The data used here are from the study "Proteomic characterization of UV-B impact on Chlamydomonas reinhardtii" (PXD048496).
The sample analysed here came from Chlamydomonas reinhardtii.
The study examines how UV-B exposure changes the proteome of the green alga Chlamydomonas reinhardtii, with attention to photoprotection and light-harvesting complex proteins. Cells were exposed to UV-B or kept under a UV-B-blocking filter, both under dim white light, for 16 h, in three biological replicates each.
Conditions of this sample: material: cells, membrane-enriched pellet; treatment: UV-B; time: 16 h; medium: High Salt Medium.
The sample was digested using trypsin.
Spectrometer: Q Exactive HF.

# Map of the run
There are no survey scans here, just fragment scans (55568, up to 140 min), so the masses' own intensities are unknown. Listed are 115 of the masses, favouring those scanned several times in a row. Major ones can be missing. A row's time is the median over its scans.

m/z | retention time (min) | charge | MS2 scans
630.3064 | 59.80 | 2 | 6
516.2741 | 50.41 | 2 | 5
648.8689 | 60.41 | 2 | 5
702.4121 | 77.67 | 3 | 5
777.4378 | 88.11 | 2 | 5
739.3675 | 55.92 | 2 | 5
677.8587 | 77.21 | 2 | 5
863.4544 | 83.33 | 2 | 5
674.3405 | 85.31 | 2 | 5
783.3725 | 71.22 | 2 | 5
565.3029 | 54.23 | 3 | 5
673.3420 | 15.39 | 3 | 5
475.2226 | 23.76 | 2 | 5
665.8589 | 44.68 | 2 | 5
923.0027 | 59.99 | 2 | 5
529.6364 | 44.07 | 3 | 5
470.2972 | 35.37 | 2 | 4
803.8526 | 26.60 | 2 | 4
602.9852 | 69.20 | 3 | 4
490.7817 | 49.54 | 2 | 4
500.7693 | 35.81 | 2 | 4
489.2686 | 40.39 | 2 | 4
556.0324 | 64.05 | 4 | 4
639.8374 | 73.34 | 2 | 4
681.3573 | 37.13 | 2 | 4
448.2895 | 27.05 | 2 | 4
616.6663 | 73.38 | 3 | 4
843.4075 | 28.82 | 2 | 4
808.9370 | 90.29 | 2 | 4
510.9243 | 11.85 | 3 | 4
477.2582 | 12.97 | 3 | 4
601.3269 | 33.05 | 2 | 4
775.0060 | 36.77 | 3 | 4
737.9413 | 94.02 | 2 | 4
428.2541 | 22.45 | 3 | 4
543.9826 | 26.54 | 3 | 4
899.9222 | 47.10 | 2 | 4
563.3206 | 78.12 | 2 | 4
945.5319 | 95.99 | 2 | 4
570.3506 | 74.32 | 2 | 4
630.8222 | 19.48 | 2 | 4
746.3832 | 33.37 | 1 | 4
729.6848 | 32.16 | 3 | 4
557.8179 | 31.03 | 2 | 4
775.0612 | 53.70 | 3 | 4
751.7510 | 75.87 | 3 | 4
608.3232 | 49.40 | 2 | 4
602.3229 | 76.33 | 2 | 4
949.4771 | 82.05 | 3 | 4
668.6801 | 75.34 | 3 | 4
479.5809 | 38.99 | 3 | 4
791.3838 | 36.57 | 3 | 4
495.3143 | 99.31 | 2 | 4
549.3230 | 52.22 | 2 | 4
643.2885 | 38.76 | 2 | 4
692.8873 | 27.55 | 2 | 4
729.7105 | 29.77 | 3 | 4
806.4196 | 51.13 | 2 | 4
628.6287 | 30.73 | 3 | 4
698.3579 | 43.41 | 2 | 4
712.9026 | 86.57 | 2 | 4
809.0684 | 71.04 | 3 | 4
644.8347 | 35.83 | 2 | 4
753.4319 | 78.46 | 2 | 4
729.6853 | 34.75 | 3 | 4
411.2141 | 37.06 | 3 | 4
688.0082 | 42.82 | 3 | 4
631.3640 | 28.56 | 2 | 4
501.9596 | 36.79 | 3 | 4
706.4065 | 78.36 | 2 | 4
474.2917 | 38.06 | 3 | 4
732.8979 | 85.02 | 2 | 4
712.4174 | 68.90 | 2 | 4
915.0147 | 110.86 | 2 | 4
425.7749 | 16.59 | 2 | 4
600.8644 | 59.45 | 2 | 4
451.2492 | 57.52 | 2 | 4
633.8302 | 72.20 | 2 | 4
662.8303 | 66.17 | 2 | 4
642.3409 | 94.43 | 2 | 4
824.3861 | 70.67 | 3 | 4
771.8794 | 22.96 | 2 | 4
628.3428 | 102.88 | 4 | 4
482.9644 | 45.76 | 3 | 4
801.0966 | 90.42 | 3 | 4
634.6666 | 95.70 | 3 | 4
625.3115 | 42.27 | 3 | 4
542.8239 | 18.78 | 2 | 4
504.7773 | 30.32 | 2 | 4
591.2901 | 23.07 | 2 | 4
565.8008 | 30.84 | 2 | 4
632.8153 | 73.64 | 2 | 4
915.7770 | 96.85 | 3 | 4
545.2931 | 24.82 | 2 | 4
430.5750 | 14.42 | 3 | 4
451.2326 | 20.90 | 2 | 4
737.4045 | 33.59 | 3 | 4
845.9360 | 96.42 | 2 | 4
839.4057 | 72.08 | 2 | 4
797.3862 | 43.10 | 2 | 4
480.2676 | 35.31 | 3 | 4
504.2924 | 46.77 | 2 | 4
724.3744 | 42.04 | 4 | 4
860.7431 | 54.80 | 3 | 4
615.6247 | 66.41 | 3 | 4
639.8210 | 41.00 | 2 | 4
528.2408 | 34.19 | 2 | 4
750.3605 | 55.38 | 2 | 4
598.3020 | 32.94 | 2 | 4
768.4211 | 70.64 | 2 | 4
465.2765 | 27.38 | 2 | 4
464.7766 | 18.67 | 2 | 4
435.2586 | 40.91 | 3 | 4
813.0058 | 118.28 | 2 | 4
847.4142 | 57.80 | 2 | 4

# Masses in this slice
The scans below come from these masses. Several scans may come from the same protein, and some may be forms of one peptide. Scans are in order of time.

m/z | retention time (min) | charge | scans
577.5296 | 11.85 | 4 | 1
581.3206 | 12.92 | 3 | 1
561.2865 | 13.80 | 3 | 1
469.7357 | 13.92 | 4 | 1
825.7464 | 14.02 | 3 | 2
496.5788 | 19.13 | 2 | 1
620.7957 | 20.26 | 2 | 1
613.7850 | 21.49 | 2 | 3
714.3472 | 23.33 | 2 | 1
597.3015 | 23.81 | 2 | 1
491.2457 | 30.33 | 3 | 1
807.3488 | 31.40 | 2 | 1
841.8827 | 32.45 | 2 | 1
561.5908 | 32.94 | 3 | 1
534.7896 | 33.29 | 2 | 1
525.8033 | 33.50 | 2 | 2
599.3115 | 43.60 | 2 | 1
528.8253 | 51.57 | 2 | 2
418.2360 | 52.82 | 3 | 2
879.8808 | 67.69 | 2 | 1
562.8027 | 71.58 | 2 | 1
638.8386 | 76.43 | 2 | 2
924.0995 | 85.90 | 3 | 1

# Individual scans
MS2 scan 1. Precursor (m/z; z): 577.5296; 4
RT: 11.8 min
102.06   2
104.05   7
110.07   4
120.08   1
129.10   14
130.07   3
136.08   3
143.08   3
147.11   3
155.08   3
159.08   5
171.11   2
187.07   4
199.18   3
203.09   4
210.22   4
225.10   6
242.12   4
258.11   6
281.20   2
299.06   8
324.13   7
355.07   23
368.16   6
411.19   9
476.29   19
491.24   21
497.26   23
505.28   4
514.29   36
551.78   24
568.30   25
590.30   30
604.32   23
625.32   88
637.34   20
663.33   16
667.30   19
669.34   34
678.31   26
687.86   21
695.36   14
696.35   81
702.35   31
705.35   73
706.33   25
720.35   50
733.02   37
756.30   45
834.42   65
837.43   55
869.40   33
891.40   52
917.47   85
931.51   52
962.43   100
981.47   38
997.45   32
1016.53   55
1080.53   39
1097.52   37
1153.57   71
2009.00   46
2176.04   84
Annotation:
917.47,y9-CH4SO
2176.04,y21
834.42,y8
1016.53,y10-CH4SO
756.30,b7
1080.53,y10
981.47,y9
669.34,y13++
702.35,y20+++
590.30,y11++
706.33,y7
491.24,y9++
637.34,y13-CH4SO++
476.29,y5
129.10,y1-H2O
104.05,imm(M)
324.13,EHG internal
368.16,TEH internal
203.09,b2
110.07,imm(H)
147.11,y1
102.06,imm(E)
Ranking:
- MATEHGEITSAVVM[Oxidation]KDDKGGSK - 0.99
From: Polyadenylate-binding protein (CHLRE_01g039300v5, A0A2K3E7A5)

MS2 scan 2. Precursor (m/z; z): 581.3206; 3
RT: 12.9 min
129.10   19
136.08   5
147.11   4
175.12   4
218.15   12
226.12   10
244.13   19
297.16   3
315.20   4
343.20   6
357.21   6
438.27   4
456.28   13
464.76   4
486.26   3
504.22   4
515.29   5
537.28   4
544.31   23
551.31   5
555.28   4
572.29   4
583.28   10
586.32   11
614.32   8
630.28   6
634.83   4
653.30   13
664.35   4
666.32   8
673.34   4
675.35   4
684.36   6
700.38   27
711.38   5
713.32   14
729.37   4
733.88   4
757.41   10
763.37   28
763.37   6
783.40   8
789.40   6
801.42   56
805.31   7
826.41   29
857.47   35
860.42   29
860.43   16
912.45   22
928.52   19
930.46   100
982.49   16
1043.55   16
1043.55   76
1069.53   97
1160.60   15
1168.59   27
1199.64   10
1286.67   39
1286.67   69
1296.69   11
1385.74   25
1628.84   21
Annotation:
930.46,y8
801.42,y7
1286.67,y12
700.38,y6
1385.74,y13
912.45,y8-H2O
1628.84,y15
244.13,VSG internal
129.10,y1-H2O
1043.55,y9
456.28,b4
218.15,y2
586.32,y5
1199.64,y11
226.12,VSG-H2O internal
757.41,y14++
783.40,y7-H2O
684.36,y13-H2O++
343.20,DKV internal
357.21,b3
438.27,b4-H2O
315.20,KVS internal
147.11,y1
634.83,y12-H2O++
Ranking:
- IDKVSGVIETNRPDAK - 0.99
From: 26S proteasome regulatory subunit RPN7 (CHLRE_13g581450v5, A0A2K3D0E5)

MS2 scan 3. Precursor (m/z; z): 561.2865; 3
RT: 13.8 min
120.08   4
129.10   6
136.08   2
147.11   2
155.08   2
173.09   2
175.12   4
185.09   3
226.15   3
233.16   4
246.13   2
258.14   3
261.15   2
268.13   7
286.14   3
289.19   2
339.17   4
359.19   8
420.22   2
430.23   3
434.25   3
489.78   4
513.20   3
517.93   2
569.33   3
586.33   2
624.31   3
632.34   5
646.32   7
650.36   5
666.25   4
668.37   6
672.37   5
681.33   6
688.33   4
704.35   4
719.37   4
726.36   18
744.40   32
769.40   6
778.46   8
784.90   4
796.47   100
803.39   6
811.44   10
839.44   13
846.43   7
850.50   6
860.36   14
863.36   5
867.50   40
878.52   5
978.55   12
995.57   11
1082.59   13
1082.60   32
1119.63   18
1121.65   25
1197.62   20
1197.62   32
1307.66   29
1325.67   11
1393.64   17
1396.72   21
Annotation:
796.47,y7
867.50,y8
1082.60,y10
1197.62,y11
1307.66,y12-H2O
1396.72,y13
978.55,y9-NH3
995.57,y9
1325.67,y12
778.46,y7-H2O
646.32,b13-H2O++
268.13,b3-H2O
129.10,y1-H2O
650.36,PLRGPE internal
784.90,y15++
489.78,y9-NH3++
339.17,b4-H2O
185.09,b2
286.14,b3
258.14,a3
430.23,y4
434.25,y8++
147.11,y1
155.08,GP internal
586.33,y5
173.09,AT internal
Ranking:
- [Acetyl]-AATAQDSQAPLRGPEK - 0.99
From: Coatomer subunit gamma (CHLRE_06g310750v5, A0A2K3DRN1)

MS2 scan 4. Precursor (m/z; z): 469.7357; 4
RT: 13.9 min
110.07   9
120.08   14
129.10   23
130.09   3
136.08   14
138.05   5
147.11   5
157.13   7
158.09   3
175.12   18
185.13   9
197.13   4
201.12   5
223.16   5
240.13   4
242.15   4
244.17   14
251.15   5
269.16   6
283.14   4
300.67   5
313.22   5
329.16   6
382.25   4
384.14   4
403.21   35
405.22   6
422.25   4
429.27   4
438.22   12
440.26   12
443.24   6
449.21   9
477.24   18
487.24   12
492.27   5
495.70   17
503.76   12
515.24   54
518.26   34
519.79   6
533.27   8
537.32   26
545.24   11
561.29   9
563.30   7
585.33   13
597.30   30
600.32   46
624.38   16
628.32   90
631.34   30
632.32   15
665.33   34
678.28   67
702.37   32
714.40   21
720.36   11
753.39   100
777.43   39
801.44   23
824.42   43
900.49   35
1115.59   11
Annotation:
900.49,y8
403.21,y3
702.37,y6
801.44,y7
175.12,y1
136.08,imm(Y)
110.07,imm(H)
158.09,y1-NH3
Ranking:
- AM[Oxidation]ETLNYHVVNGKPMR - 0.90
From: Polyadenylate-binding protein (CHLRE_01g039300v5, A0A2K3E7A5)

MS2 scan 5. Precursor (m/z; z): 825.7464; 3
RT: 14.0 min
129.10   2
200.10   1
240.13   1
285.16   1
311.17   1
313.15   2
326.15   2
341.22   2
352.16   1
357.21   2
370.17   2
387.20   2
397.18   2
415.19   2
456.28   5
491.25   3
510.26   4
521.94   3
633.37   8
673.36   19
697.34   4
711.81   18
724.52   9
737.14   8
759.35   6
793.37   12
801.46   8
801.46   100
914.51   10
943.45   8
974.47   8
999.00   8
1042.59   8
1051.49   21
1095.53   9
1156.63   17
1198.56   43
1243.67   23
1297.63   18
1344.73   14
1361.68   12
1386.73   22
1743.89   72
Annotation:
801.46,y8
1743.89,y20
1243.67,y14
1156.63,y13
1344.73,y15
974.47,y22++
1042.59,y11
633.37,y6
510.26,b7-H2O
415.19,b6
397.18,b6-H2O
326.15,b5-H2O
129.10,y1-H2O
313.15,PGAS internal
240.13,PAA internal
200.10,b3
Ranking:
- AAGSGALGM[Oxidation]PGASSTSGGGALPAASATRK - 0.90
From: Coatomer subunit gamma (CHLRE_06g310750v5, A0A2K3DRN1)

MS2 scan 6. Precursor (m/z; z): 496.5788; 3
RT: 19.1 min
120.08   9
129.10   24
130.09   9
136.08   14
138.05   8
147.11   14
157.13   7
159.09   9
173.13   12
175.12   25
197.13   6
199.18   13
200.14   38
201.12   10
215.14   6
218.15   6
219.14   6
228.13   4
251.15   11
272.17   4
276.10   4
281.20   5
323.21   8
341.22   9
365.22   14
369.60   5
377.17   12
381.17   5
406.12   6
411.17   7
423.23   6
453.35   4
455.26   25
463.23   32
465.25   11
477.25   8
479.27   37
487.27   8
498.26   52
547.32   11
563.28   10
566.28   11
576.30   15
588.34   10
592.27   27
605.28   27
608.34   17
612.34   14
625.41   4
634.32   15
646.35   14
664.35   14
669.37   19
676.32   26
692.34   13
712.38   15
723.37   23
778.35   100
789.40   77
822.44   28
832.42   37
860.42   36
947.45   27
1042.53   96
Annotation:
1042.53,y9
200.14,a2
822.44,y7
129.10,y1-H2O
723.37,y6
608.34,y5
365.22,y3
136.08,imm(Y)
147.11,y1
201.12,y2-NH3
120.08,imm(F)
130.09,y1-NH3
218.15,y2
276.10,AM[Oxidation]G internal
228.13,b2
Ranking:
- NIAM[Oxidation]GYVDKDFAK - 0.99
From: Aminomethyltransferase (CHLRE_03g193750v5, A0A2K3DYI9)

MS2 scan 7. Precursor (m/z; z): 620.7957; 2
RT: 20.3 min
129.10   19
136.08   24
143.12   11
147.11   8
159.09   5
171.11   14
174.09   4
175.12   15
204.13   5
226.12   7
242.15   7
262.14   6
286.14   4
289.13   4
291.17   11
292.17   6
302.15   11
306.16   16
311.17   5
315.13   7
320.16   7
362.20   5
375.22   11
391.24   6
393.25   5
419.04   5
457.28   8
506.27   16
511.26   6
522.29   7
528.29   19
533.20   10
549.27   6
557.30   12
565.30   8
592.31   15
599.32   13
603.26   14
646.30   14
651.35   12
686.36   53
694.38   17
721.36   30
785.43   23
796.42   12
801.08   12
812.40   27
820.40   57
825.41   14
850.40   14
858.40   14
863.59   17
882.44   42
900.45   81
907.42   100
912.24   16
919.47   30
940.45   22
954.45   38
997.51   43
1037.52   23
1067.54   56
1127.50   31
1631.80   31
Annotation:
907.42,y8
1127.50,y10
721.36,y6
136.08,imm(Y)
129.10,y1-H2O
506.27,y4
850.40,y7
171.11,b2
375.22,y3
143.12,a2
147.11,y1
262.14,y2
Ranking:
- LGYGESQMLDK - 0.99
From: V-type proton ATPase subunit (CHLRE_03g176250v5, A8IDY0)

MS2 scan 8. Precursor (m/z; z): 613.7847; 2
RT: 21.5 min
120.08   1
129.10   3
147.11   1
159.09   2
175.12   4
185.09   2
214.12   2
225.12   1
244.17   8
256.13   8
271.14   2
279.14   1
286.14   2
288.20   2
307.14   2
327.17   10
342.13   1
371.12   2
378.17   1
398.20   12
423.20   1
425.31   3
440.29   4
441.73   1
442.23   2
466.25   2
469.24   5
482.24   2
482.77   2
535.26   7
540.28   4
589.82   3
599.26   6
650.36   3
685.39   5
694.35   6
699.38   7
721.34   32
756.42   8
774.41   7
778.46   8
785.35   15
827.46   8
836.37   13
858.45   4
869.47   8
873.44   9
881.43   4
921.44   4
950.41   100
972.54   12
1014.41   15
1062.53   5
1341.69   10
Annotation:
950.41,y7-CH4SO
721.34,y5-CH4SO
1014.41,y7
785.35,y5
836.37,y6-CH4SO
535.26,y4-CH4SO
599.26,y4
175.12,y1
442.23,b4
Ranking:
- LVNDWNYM[Oxidation]R - 0.90
From: V-type proton ATPase subunit (CHLRE_03g176250v5, A8IDY0)

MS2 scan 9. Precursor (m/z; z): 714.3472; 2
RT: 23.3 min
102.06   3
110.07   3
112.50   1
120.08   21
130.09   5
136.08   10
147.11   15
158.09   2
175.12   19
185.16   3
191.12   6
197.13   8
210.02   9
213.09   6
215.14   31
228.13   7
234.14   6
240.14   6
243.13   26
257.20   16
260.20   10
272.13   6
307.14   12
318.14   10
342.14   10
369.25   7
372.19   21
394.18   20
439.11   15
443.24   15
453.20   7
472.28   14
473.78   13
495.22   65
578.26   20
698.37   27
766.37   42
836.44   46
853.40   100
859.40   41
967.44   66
Annotation:
853.40,y8
967.44,y9
495.22,y4
766.37,y7
215.14,a2
243.13,b2
120.08,imm(F)
372.19,b3-H2O
394.18,y3
147.11,y1
443.24,b4-H2O
307.14,y2
130.09,y1-NH3
102.06,a1
Ranking:
- ELFANSGTITSC[Carbamidomethyl]K - 0.99
From: Polyadenylate-binding protein (CHLRE_01g039300v5, A0A2K3E7A5)

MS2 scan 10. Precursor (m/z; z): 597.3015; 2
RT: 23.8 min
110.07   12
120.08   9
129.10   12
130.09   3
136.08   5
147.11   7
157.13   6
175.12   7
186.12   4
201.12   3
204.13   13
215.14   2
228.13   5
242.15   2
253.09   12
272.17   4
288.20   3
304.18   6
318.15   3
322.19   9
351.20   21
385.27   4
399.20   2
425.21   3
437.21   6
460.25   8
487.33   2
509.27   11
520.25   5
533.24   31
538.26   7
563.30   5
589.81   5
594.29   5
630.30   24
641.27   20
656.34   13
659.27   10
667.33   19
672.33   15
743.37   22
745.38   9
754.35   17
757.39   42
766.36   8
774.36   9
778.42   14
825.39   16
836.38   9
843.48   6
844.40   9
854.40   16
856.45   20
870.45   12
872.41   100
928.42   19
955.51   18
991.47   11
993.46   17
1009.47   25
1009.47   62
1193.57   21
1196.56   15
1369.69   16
Annotation:
872.41,y8
1009.47,y9
757.39,y7
351.20,y3
754.35,b7-H2O
854.40,y8-H2O
825.39,b8-H2O
204.13,y2
656.34,y6
110.07,imm(H)
129.10,y1-H2O
253.09,HD internal
991.47,y9-H2O
509.27,y5
322.19,b3
120.08,imm(F)
147.11,y1
538.26,b5
157.13,a2
304.18,b3-H2O
437.21,b4
520.25,b5-H2O
186.12,y2-H2O
130.09,y1-NH3
Ranking:
- ALHDTFSAFGK - 0.99
From: Polyadenylate-binding protein (CHLRE_01g039300v5, A0A2K3E7A5)

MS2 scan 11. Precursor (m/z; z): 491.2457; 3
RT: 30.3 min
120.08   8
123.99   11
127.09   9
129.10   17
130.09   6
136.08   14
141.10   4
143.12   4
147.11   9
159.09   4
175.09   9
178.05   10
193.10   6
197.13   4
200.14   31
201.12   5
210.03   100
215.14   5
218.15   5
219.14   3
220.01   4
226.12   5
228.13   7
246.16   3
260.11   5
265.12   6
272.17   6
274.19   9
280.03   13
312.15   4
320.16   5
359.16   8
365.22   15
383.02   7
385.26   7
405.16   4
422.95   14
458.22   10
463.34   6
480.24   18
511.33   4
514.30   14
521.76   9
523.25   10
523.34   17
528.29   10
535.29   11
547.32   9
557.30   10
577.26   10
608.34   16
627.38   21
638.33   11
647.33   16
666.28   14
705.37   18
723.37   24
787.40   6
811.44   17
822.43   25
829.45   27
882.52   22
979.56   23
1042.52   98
Compared with scan 6, this peptide measures about 16.00 Da lighter. Shared peaks include scan 6's b2, y1, y2, y3, y5, y6, y7 and y9.
Annotation:
1042.52,y9
200.14,a2
822.43,y7
723.37,y6
480.24,y4
705.37,y6-H2O
129.10,y1-H2O
608.34,y5
365.22,y3
136.08,imm(Y)
458.22,VDKD internal
521.76,y9++
147.11,y1
120.08,imm(F)
228.13,b2
130.09,y1-NH3
260.11,AMG internal
320.16,GYV internal
218.15,y2
201.12,y2-NH3
Ranking:
- NIAMGYVDKDFAK - 0.99
From: Aminomethyltransferase (CHLRE_03g193750v5, A0A2K3DYI9)

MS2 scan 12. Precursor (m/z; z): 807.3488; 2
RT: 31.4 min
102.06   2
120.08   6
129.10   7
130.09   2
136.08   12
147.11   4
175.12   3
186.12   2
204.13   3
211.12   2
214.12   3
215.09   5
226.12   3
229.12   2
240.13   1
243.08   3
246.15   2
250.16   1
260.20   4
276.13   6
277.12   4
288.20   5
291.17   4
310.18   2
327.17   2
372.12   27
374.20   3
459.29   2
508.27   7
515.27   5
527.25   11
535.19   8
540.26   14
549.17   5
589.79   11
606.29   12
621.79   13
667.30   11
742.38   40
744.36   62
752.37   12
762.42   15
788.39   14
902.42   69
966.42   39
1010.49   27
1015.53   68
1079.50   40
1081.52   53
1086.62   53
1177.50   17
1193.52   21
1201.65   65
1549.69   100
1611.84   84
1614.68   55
Annotation:
966.42,y8
372.12,b3
540.26,y9++
788.39,y7-CH4SO
621.79,y10++
136.08,imm(Y)
535.19,b4
129.10,y1-H2O
508.27,y9-CH4SO++
215.09,a2
147.11,y1
291.17,y3
204.13,y2
243.08,b2
186.12,y2-H2O
130.09,y1-NH3
102.06,imm(E)
Ranking:
- C[Pyro-carbamidomethyl]VEYLNEREM[Oxidation]SGK - 0.75
- something unlisted - 0.25
From: Polyadenylate-binding protein (CHLRE_01g039300v5, A0A2K3E7A5), if the peptide is right

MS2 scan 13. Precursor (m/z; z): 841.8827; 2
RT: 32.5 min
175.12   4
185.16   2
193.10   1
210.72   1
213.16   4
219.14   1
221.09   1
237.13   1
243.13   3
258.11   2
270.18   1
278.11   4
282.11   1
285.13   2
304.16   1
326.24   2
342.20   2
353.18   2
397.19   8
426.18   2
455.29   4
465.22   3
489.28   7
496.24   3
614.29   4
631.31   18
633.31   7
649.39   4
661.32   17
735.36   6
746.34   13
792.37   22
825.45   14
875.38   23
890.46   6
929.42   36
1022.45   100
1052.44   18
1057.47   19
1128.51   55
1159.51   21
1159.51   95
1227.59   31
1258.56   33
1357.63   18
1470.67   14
Annotation:
1022.45,y9
1159.51,y10
1258.56,y11
875.38,y8
631.31,y6
1052.44,b9
661.32,b6
746.34,y7
633.31,a6
175.12,y1
278.11,b3
614.29,y6-NH3
285.13,HF internal
258.11,AAD internal
193.10,a2
237.13,VH internal
221.09,b2
Ranking:
- GYGFVHFEDQAAADR - 0.99
From: Polyadenylate-binding protein (CHLRE_01g039300v5, A0A2K3E7A5)
Likely interfering peptide: LVLEVAQHMGDNTVR (2+), giving b2 213.16, b3 326.24, b4 455.29, y4 489.28, y7 792.37, y8 929.42, y10 1128.51, y11 1227.59

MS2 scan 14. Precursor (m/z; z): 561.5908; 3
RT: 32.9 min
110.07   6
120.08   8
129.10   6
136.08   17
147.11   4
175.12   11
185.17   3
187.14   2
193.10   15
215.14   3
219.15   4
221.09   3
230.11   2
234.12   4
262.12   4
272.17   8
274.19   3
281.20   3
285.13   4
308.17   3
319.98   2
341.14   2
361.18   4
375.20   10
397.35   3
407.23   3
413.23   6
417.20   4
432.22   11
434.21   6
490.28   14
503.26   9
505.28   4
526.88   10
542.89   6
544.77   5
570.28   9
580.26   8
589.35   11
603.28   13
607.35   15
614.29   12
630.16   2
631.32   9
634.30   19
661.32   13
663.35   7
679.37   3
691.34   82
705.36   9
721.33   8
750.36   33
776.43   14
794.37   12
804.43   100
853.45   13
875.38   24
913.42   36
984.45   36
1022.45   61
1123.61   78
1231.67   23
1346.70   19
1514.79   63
Same neutral mass as scan 13, at another charge and at about the same time. Shared peaks include scan 13's b2, b6, y1, y6, y8 and y9.
Annotation:
1022.45,y9
875.38,y8
136.08,imm(Y)
193.10,a2
661.32,b6
614.29,y6-NH3
432.22,y4
175.12,y1
631.32,y6
503.26,y5
580.26,y10++
120.08,imm(F)
110.07,imm(H)
361.18,y3
221.09,b2
Ranking:
- GYGFVHFEDQAAADR - 0.99
From: Polyadenylate-binding protein (CHLRE_01g039300v5, A0A2K3E7A5)

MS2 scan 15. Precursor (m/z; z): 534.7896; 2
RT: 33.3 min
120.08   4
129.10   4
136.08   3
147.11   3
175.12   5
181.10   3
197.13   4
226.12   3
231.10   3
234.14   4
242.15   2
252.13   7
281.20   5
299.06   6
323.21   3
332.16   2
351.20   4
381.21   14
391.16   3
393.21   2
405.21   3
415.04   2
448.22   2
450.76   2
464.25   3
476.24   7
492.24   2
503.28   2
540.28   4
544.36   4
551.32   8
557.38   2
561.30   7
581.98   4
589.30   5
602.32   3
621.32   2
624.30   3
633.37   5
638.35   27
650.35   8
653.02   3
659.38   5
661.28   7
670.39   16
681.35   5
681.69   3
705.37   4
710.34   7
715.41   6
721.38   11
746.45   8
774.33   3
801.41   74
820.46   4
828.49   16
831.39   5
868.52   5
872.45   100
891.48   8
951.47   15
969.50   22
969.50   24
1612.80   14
Annotation:
872.45,y8
801.41,y7
638.35,y6
969.50,y9
381.21,y3
551.32,y5
589.30,PAYSGI internal
234.14,y2
120.08,imm(F)
129.10,y1-H2O
197.13,b2
147.11,y1
136.08,imm(Y)
405.21,SGIF internal
621.32,y6-NH3
332.16,PAY internal
Ranking:
- VPAYSGIFSK - 0.99
From: V-type proton ATPase subunit (CHLRE_03g176250v5, A8IDY0)

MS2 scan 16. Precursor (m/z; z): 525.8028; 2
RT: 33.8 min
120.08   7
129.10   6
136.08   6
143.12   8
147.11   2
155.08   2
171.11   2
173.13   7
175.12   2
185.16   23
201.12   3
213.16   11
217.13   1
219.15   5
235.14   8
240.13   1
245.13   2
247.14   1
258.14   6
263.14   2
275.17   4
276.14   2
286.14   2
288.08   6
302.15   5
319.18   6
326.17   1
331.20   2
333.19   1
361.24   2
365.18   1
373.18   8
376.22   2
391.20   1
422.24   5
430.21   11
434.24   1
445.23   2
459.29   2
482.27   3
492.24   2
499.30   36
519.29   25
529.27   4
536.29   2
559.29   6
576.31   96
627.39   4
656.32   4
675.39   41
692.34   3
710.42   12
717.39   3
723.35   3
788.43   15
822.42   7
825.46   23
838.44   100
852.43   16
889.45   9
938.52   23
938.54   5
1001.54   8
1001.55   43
Annotation:
838.44,y7
576.31,y5
675.39,y6
519.29,y4
185.16,a2
430.21,GPFQ internal
213.16,b2
235.14,VY-CO internal
120.08,imm(F)
136.08,imm(Y)
559.29,y5-NH3
129.10,y1-H2O
258.14,y2-NH3
302.15,GPF internal
422.24,y3
275.17,y2
376.22,b3
263.14,VY internal
155.08,GP internal
245.13,PF internal
147.11,y1
217.13,PF-CO internal
Ranking:
- IVYVGPFQK - 0.99
From: Polyadenylate-binding protein (CHLRE_01g039300v5, A0A2K3E7A5)

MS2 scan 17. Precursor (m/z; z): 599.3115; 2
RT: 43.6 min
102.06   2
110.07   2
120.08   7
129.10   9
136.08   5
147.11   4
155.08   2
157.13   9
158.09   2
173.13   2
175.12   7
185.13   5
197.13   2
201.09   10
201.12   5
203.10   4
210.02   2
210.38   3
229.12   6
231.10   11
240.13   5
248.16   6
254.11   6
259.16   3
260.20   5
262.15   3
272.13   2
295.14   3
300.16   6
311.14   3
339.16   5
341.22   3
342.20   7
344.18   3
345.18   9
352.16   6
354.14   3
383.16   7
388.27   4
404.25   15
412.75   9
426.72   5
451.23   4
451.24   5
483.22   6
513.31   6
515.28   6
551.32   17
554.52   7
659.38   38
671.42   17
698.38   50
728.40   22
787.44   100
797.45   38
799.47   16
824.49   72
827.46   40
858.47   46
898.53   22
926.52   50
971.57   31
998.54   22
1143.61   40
Annotation:
698.38,y6
797.45,y7
551.32,y5
404.25,y4
201.09,b2
129.10,y1-H2O
383.16,b4-H2O
120.08,imm(F)
254.11,b3-H2O
352.16,FFG internal
248.16,y2
300.16,AEV internal
147.11,y1
451.23,VFFG internal
102.06,a1
272.13,b3
Ranking:
- EAAEVFFGVTK - 0.99
From: Coatomer subunit gamma (CHLRE_06g310750v5, A0A2K3DRN1)

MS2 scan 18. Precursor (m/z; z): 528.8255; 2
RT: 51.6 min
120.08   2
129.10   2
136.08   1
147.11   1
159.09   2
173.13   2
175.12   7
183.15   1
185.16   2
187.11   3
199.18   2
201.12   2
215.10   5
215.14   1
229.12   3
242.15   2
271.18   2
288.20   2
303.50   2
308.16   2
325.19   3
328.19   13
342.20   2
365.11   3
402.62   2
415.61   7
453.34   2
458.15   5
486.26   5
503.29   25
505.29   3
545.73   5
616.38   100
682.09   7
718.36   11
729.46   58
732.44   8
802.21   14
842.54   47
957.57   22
Annotation:
616.38,y5
729.46,y6
842.54,y7
503.29,y4
957.57,y8
328.19,b3
175.12,y1
215.10,b2
486.26,y4-NH3
229.12,DL internal
187.11,a2
342.20,DLL internal
271.18,y2-NH3
288.20,y2
201.12,LS internal
242.15,QI internal
173.13,LS-CO internal
Ranking:
- VDLLLSQIR - 0.99
From: 26S proteasome regulatory subunit RPN7 (CHLRE_13g581450v5, A0A2K3D0E5)

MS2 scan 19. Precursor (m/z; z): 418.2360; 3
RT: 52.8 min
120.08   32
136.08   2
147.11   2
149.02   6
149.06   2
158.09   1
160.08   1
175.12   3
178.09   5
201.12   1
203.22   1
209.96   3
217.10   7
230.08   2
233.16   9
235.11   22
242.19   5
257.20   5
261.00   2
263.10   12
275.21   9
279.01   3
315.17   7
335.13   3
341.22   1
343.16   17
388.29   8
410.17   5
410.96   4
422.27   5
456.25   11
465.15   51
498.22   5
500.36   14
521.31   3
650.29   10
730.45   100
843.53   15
Annotation:
730.45,y7
120.08,imm(F)
235.11,a2
343.16,LGGD internal
843.53,y8
263.10,b2
275.21,y2
388.29,y3
257.20,y2-H2O
422.27,y8++
410.17,b3
242.19,IK internal
147.11,y1
230.08,GGD internal
Ranking:
- FDFLGGDIIKK - 0.99
From: Aminomethyltransferase (CHLRE_03g193750v5, A0A2K3DYI9)

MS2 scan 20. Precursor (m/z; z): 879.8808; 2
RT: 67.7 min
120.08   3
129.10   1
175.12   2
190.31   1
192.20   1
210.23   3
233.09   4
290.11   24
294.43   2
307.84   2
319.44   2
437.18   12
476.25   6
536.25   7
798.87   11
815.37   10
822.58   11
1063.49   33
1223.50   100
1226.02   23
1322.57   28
Annotation:
1223.50,y10
1063.49,y9
1322.57,y11
290.11,b3
437.18,b4
815.37,y7
536.25,b5
476.25,y4
233.09,b2
120.08,imm(F)
175.12,y1
Ranking:
- [Formyl]-GFGFVC[Carbamidomethyl]FTSHDEATR - 0.85
- something unlisted - 0.15
From: Polyadenylate-binding protein (CHLRE_01g039300v5, A0A2K3E7A5)

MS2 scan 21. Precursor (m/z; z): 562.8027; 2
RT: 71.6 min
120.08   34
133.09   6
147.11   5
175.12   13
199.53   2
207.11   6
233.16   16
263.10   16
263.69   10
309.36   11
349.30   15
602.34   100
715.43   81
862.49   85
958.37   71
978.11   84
Compared with scan 19, the neutral mass is about 128.10 Da lighter. Shared peaks include scan 19's b2 and y1. Shifted by that mass: scan 19's y7 to 602.34 (y6 here), y8 to 715.43 (y7 here).
Annotation:
602.34,y6
862.49,y8
715.43,y7
120.08,imm(F)
263.10,b2
147.11,y1
Ranking:
- FDFLGGDIIK - 0.90
From: Aminomethyltransferase (CHLRE_03g193750v5, A0A2K3DYI9)

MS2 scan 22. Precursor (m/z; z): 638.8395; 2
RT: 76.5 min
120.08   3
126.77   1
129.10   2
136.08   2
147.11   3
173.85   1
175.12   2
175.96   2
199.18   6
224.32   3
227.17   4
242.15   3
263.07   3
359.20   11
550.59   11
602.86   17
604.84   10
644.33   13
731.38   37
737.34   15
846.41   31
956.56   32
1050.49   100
Annotation:
1050.49,y9
731.38,y6
846.41,y7
359.20,y3
199.18,a2
227.17,b2
120.08,imm(F)
175.12,y1
Ranking:
- LLGFDWSVPSR - 0.99
From: VWFA domain-containing protein (CHLRE_09g401900v5, A0A2K3DCR6)

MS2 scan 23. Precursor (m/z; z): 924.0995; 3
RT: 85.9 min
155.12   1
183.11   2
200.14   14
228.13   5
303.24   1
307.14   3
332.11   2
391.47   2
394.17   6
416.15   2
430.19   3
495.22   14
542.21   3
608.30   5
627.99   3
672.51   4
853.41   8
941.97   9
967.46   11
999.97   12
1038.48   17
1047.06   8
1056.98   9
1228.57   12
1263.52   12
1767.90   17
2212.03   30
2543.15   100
Relative to scan 9, the neutral mass is about 1342.60 Da heavier. Recurring here: that scan's y2, y3, y4 and y8.
Annotation:
2543.15,y23
2212.03,y20
1038.48,y10
1767.90,y16
495.22,y4
200.14,a2
1228.57,y22++
967.46,y9
941.97,y17++
1056.98,y19++
853.41,y8
394.17,y3
228.13,b2
608.30,y5
542.21,b5-NH3
307.14,y2
430.19,b4
332.11,SDE internal
Ranking:
- NLSDEVDDDALRELFANSGTITSC[Carbamidomethyl]K - 0.99
From: Polyadenylate-binding protein (CHLRE_01g039300v5, A0A2K3E7A5)

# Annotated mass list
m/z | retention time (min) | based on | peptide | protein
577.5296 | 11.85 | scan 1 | MATEHGEITSAVVM[Oxidation]KDDKGGSK | Polyadenylate-binding protein (A0A2K3E7A5)
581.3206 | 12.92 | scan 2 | IDKVSGVIETNRPDAK | 26S proteasome regulatory subunit RPN7 (A0A2K3D0E5)
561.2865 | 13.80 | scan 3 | [Acetyl]-AATAQDSQAPLRGPEK | Coatomer subunit gamma (A0A2K3DRN1)
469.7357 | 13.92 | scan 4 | AM[Oxidation]ETLNYHVVNGKPMR | Polyadenylate-binding protein (A0A2K3E7A5)
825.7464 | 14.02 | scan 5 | AAGSGALGM[Oxidation]PGASSTSGGGALPAASATRK | Coatomer subunit gamma (A0A2K3DRN1)
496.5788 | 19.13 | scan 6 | NIAM[Oxidation]GYVDKDFAK | Aminomethyltransferase (A0A2K3DYI9)
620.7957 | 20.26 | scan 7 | LGYGESQMLDK | V-type proton ATPase subunit (A8IDY0)
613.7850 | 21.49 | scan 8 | LVNDWNYM[Oxidation]R | V-type proton ATPase subunit (A8IDY0)
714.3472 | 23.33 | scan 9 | ELFANSGTITSC[Carbamidomethyl]K | Polyadenylate-binding protein (A0A2K3E7A5)
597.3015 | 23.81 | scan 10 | ALHDTFSAFGK | Polyadenylate-binding protein (A0A2K3E7A5)
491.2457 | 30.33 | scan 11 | NIAMGYVDKDFAK | Aminomethyltransferase (A0A2K3DYI9)
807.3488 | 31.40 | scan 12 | C[Pyro-carbamidomethyl]VEYLNEREM[Oxidation]SGK (uncertain) | Polyadenylate-binding protein (A0A2K3E7A5), if the peptide is right
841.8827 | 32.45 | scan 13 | GYGFVHFEDQAAADR | Polyadenylate-binding protein (A0A2K3E7A5)
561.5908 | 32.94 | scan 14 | GYGFVHFEDQAAADR | Polyadenylate-binding protein (A0A2K3E7A5)
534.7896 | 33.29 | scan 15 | VPAYSGIFSK | V-type proton ATPase subunit (A8IDY0)
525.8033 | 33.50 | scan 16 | IVYVGPFQK | Polyadenylate-binding protein (A0A2K3E7A5)
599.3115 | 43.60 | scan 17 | EAAEVFFGVTK | Coatomer subunit gamma (A0A2K3DRN1)
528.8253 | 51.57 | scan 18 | VDLLLSQIR | 26S proteasome regulatory subunit RPN7 (A0A2K3D0E5)
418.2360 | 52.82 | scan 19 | FDFLGGDIIKK | Aminomethyltransferase (A0A2K3DYI9)
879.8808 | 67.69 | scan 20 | [Formyl]-GFGFVC[Carbamidomethyl]FTSHDEATR | Polyadenylate-binding protein (A0A2K3E7A5)
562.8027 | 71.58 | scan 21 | FDFLGGDIIK | Aminomethyltransferase (A0A2K3DYI9)
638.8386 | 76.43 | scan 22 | LLGFDWSVPSR | VWFA domain-containing protein (A0A2K3DCR6)
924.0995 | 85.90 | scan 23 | NLSDEVDDDALRELFANSGTITSC[Carbamidomethyl]K | Polyadenylate-binding protein (A0A2K3E7A5)

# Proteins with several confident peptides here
- Scans 1, 4, 9, 10, 13, 14, 16, 20 and 23: 8 peptides of Polyadenylate-binding protein (CHLRE_01g039300v5, A0A2K3E7A5). These scans cover residues 83-98, 129-139, 155-169, 183-191, 222-243, 312-336 and 347-361 of its 657 residues. Scan 12 may belong here too.
- Scans 2 and 18: 2 peptides of 26S proteasome regulatory subunit RPN7 (CHLRE_13g581450v5, A0A2K3D0E5). These scans cover residues 133-141 and 342-357 of its 385 residues.
- Scans 3, 5 and 17: 3 peptides of Coatomer subunit gamma (CHLRE_06g310750v5, A0A2K3DRN1). These scans cover residues 2-17, 77-87 and 601-629 of its 899 residues.
- Scans 6, 11, 19 and 21: 3 peptides of Aminomethyltransferase (CHLRE_03g193750v5, A0A2K3DYI9). These scans cover residues 311-321 and 370-382 of its 419 residues.
- Scans 7, 8 and 15: 3 peptides of V-type proton ATPase subunit (CHLRE_03g176250v5, A8IDY0). These scans cover residues 78-86 and 271-291 of its 351 residues.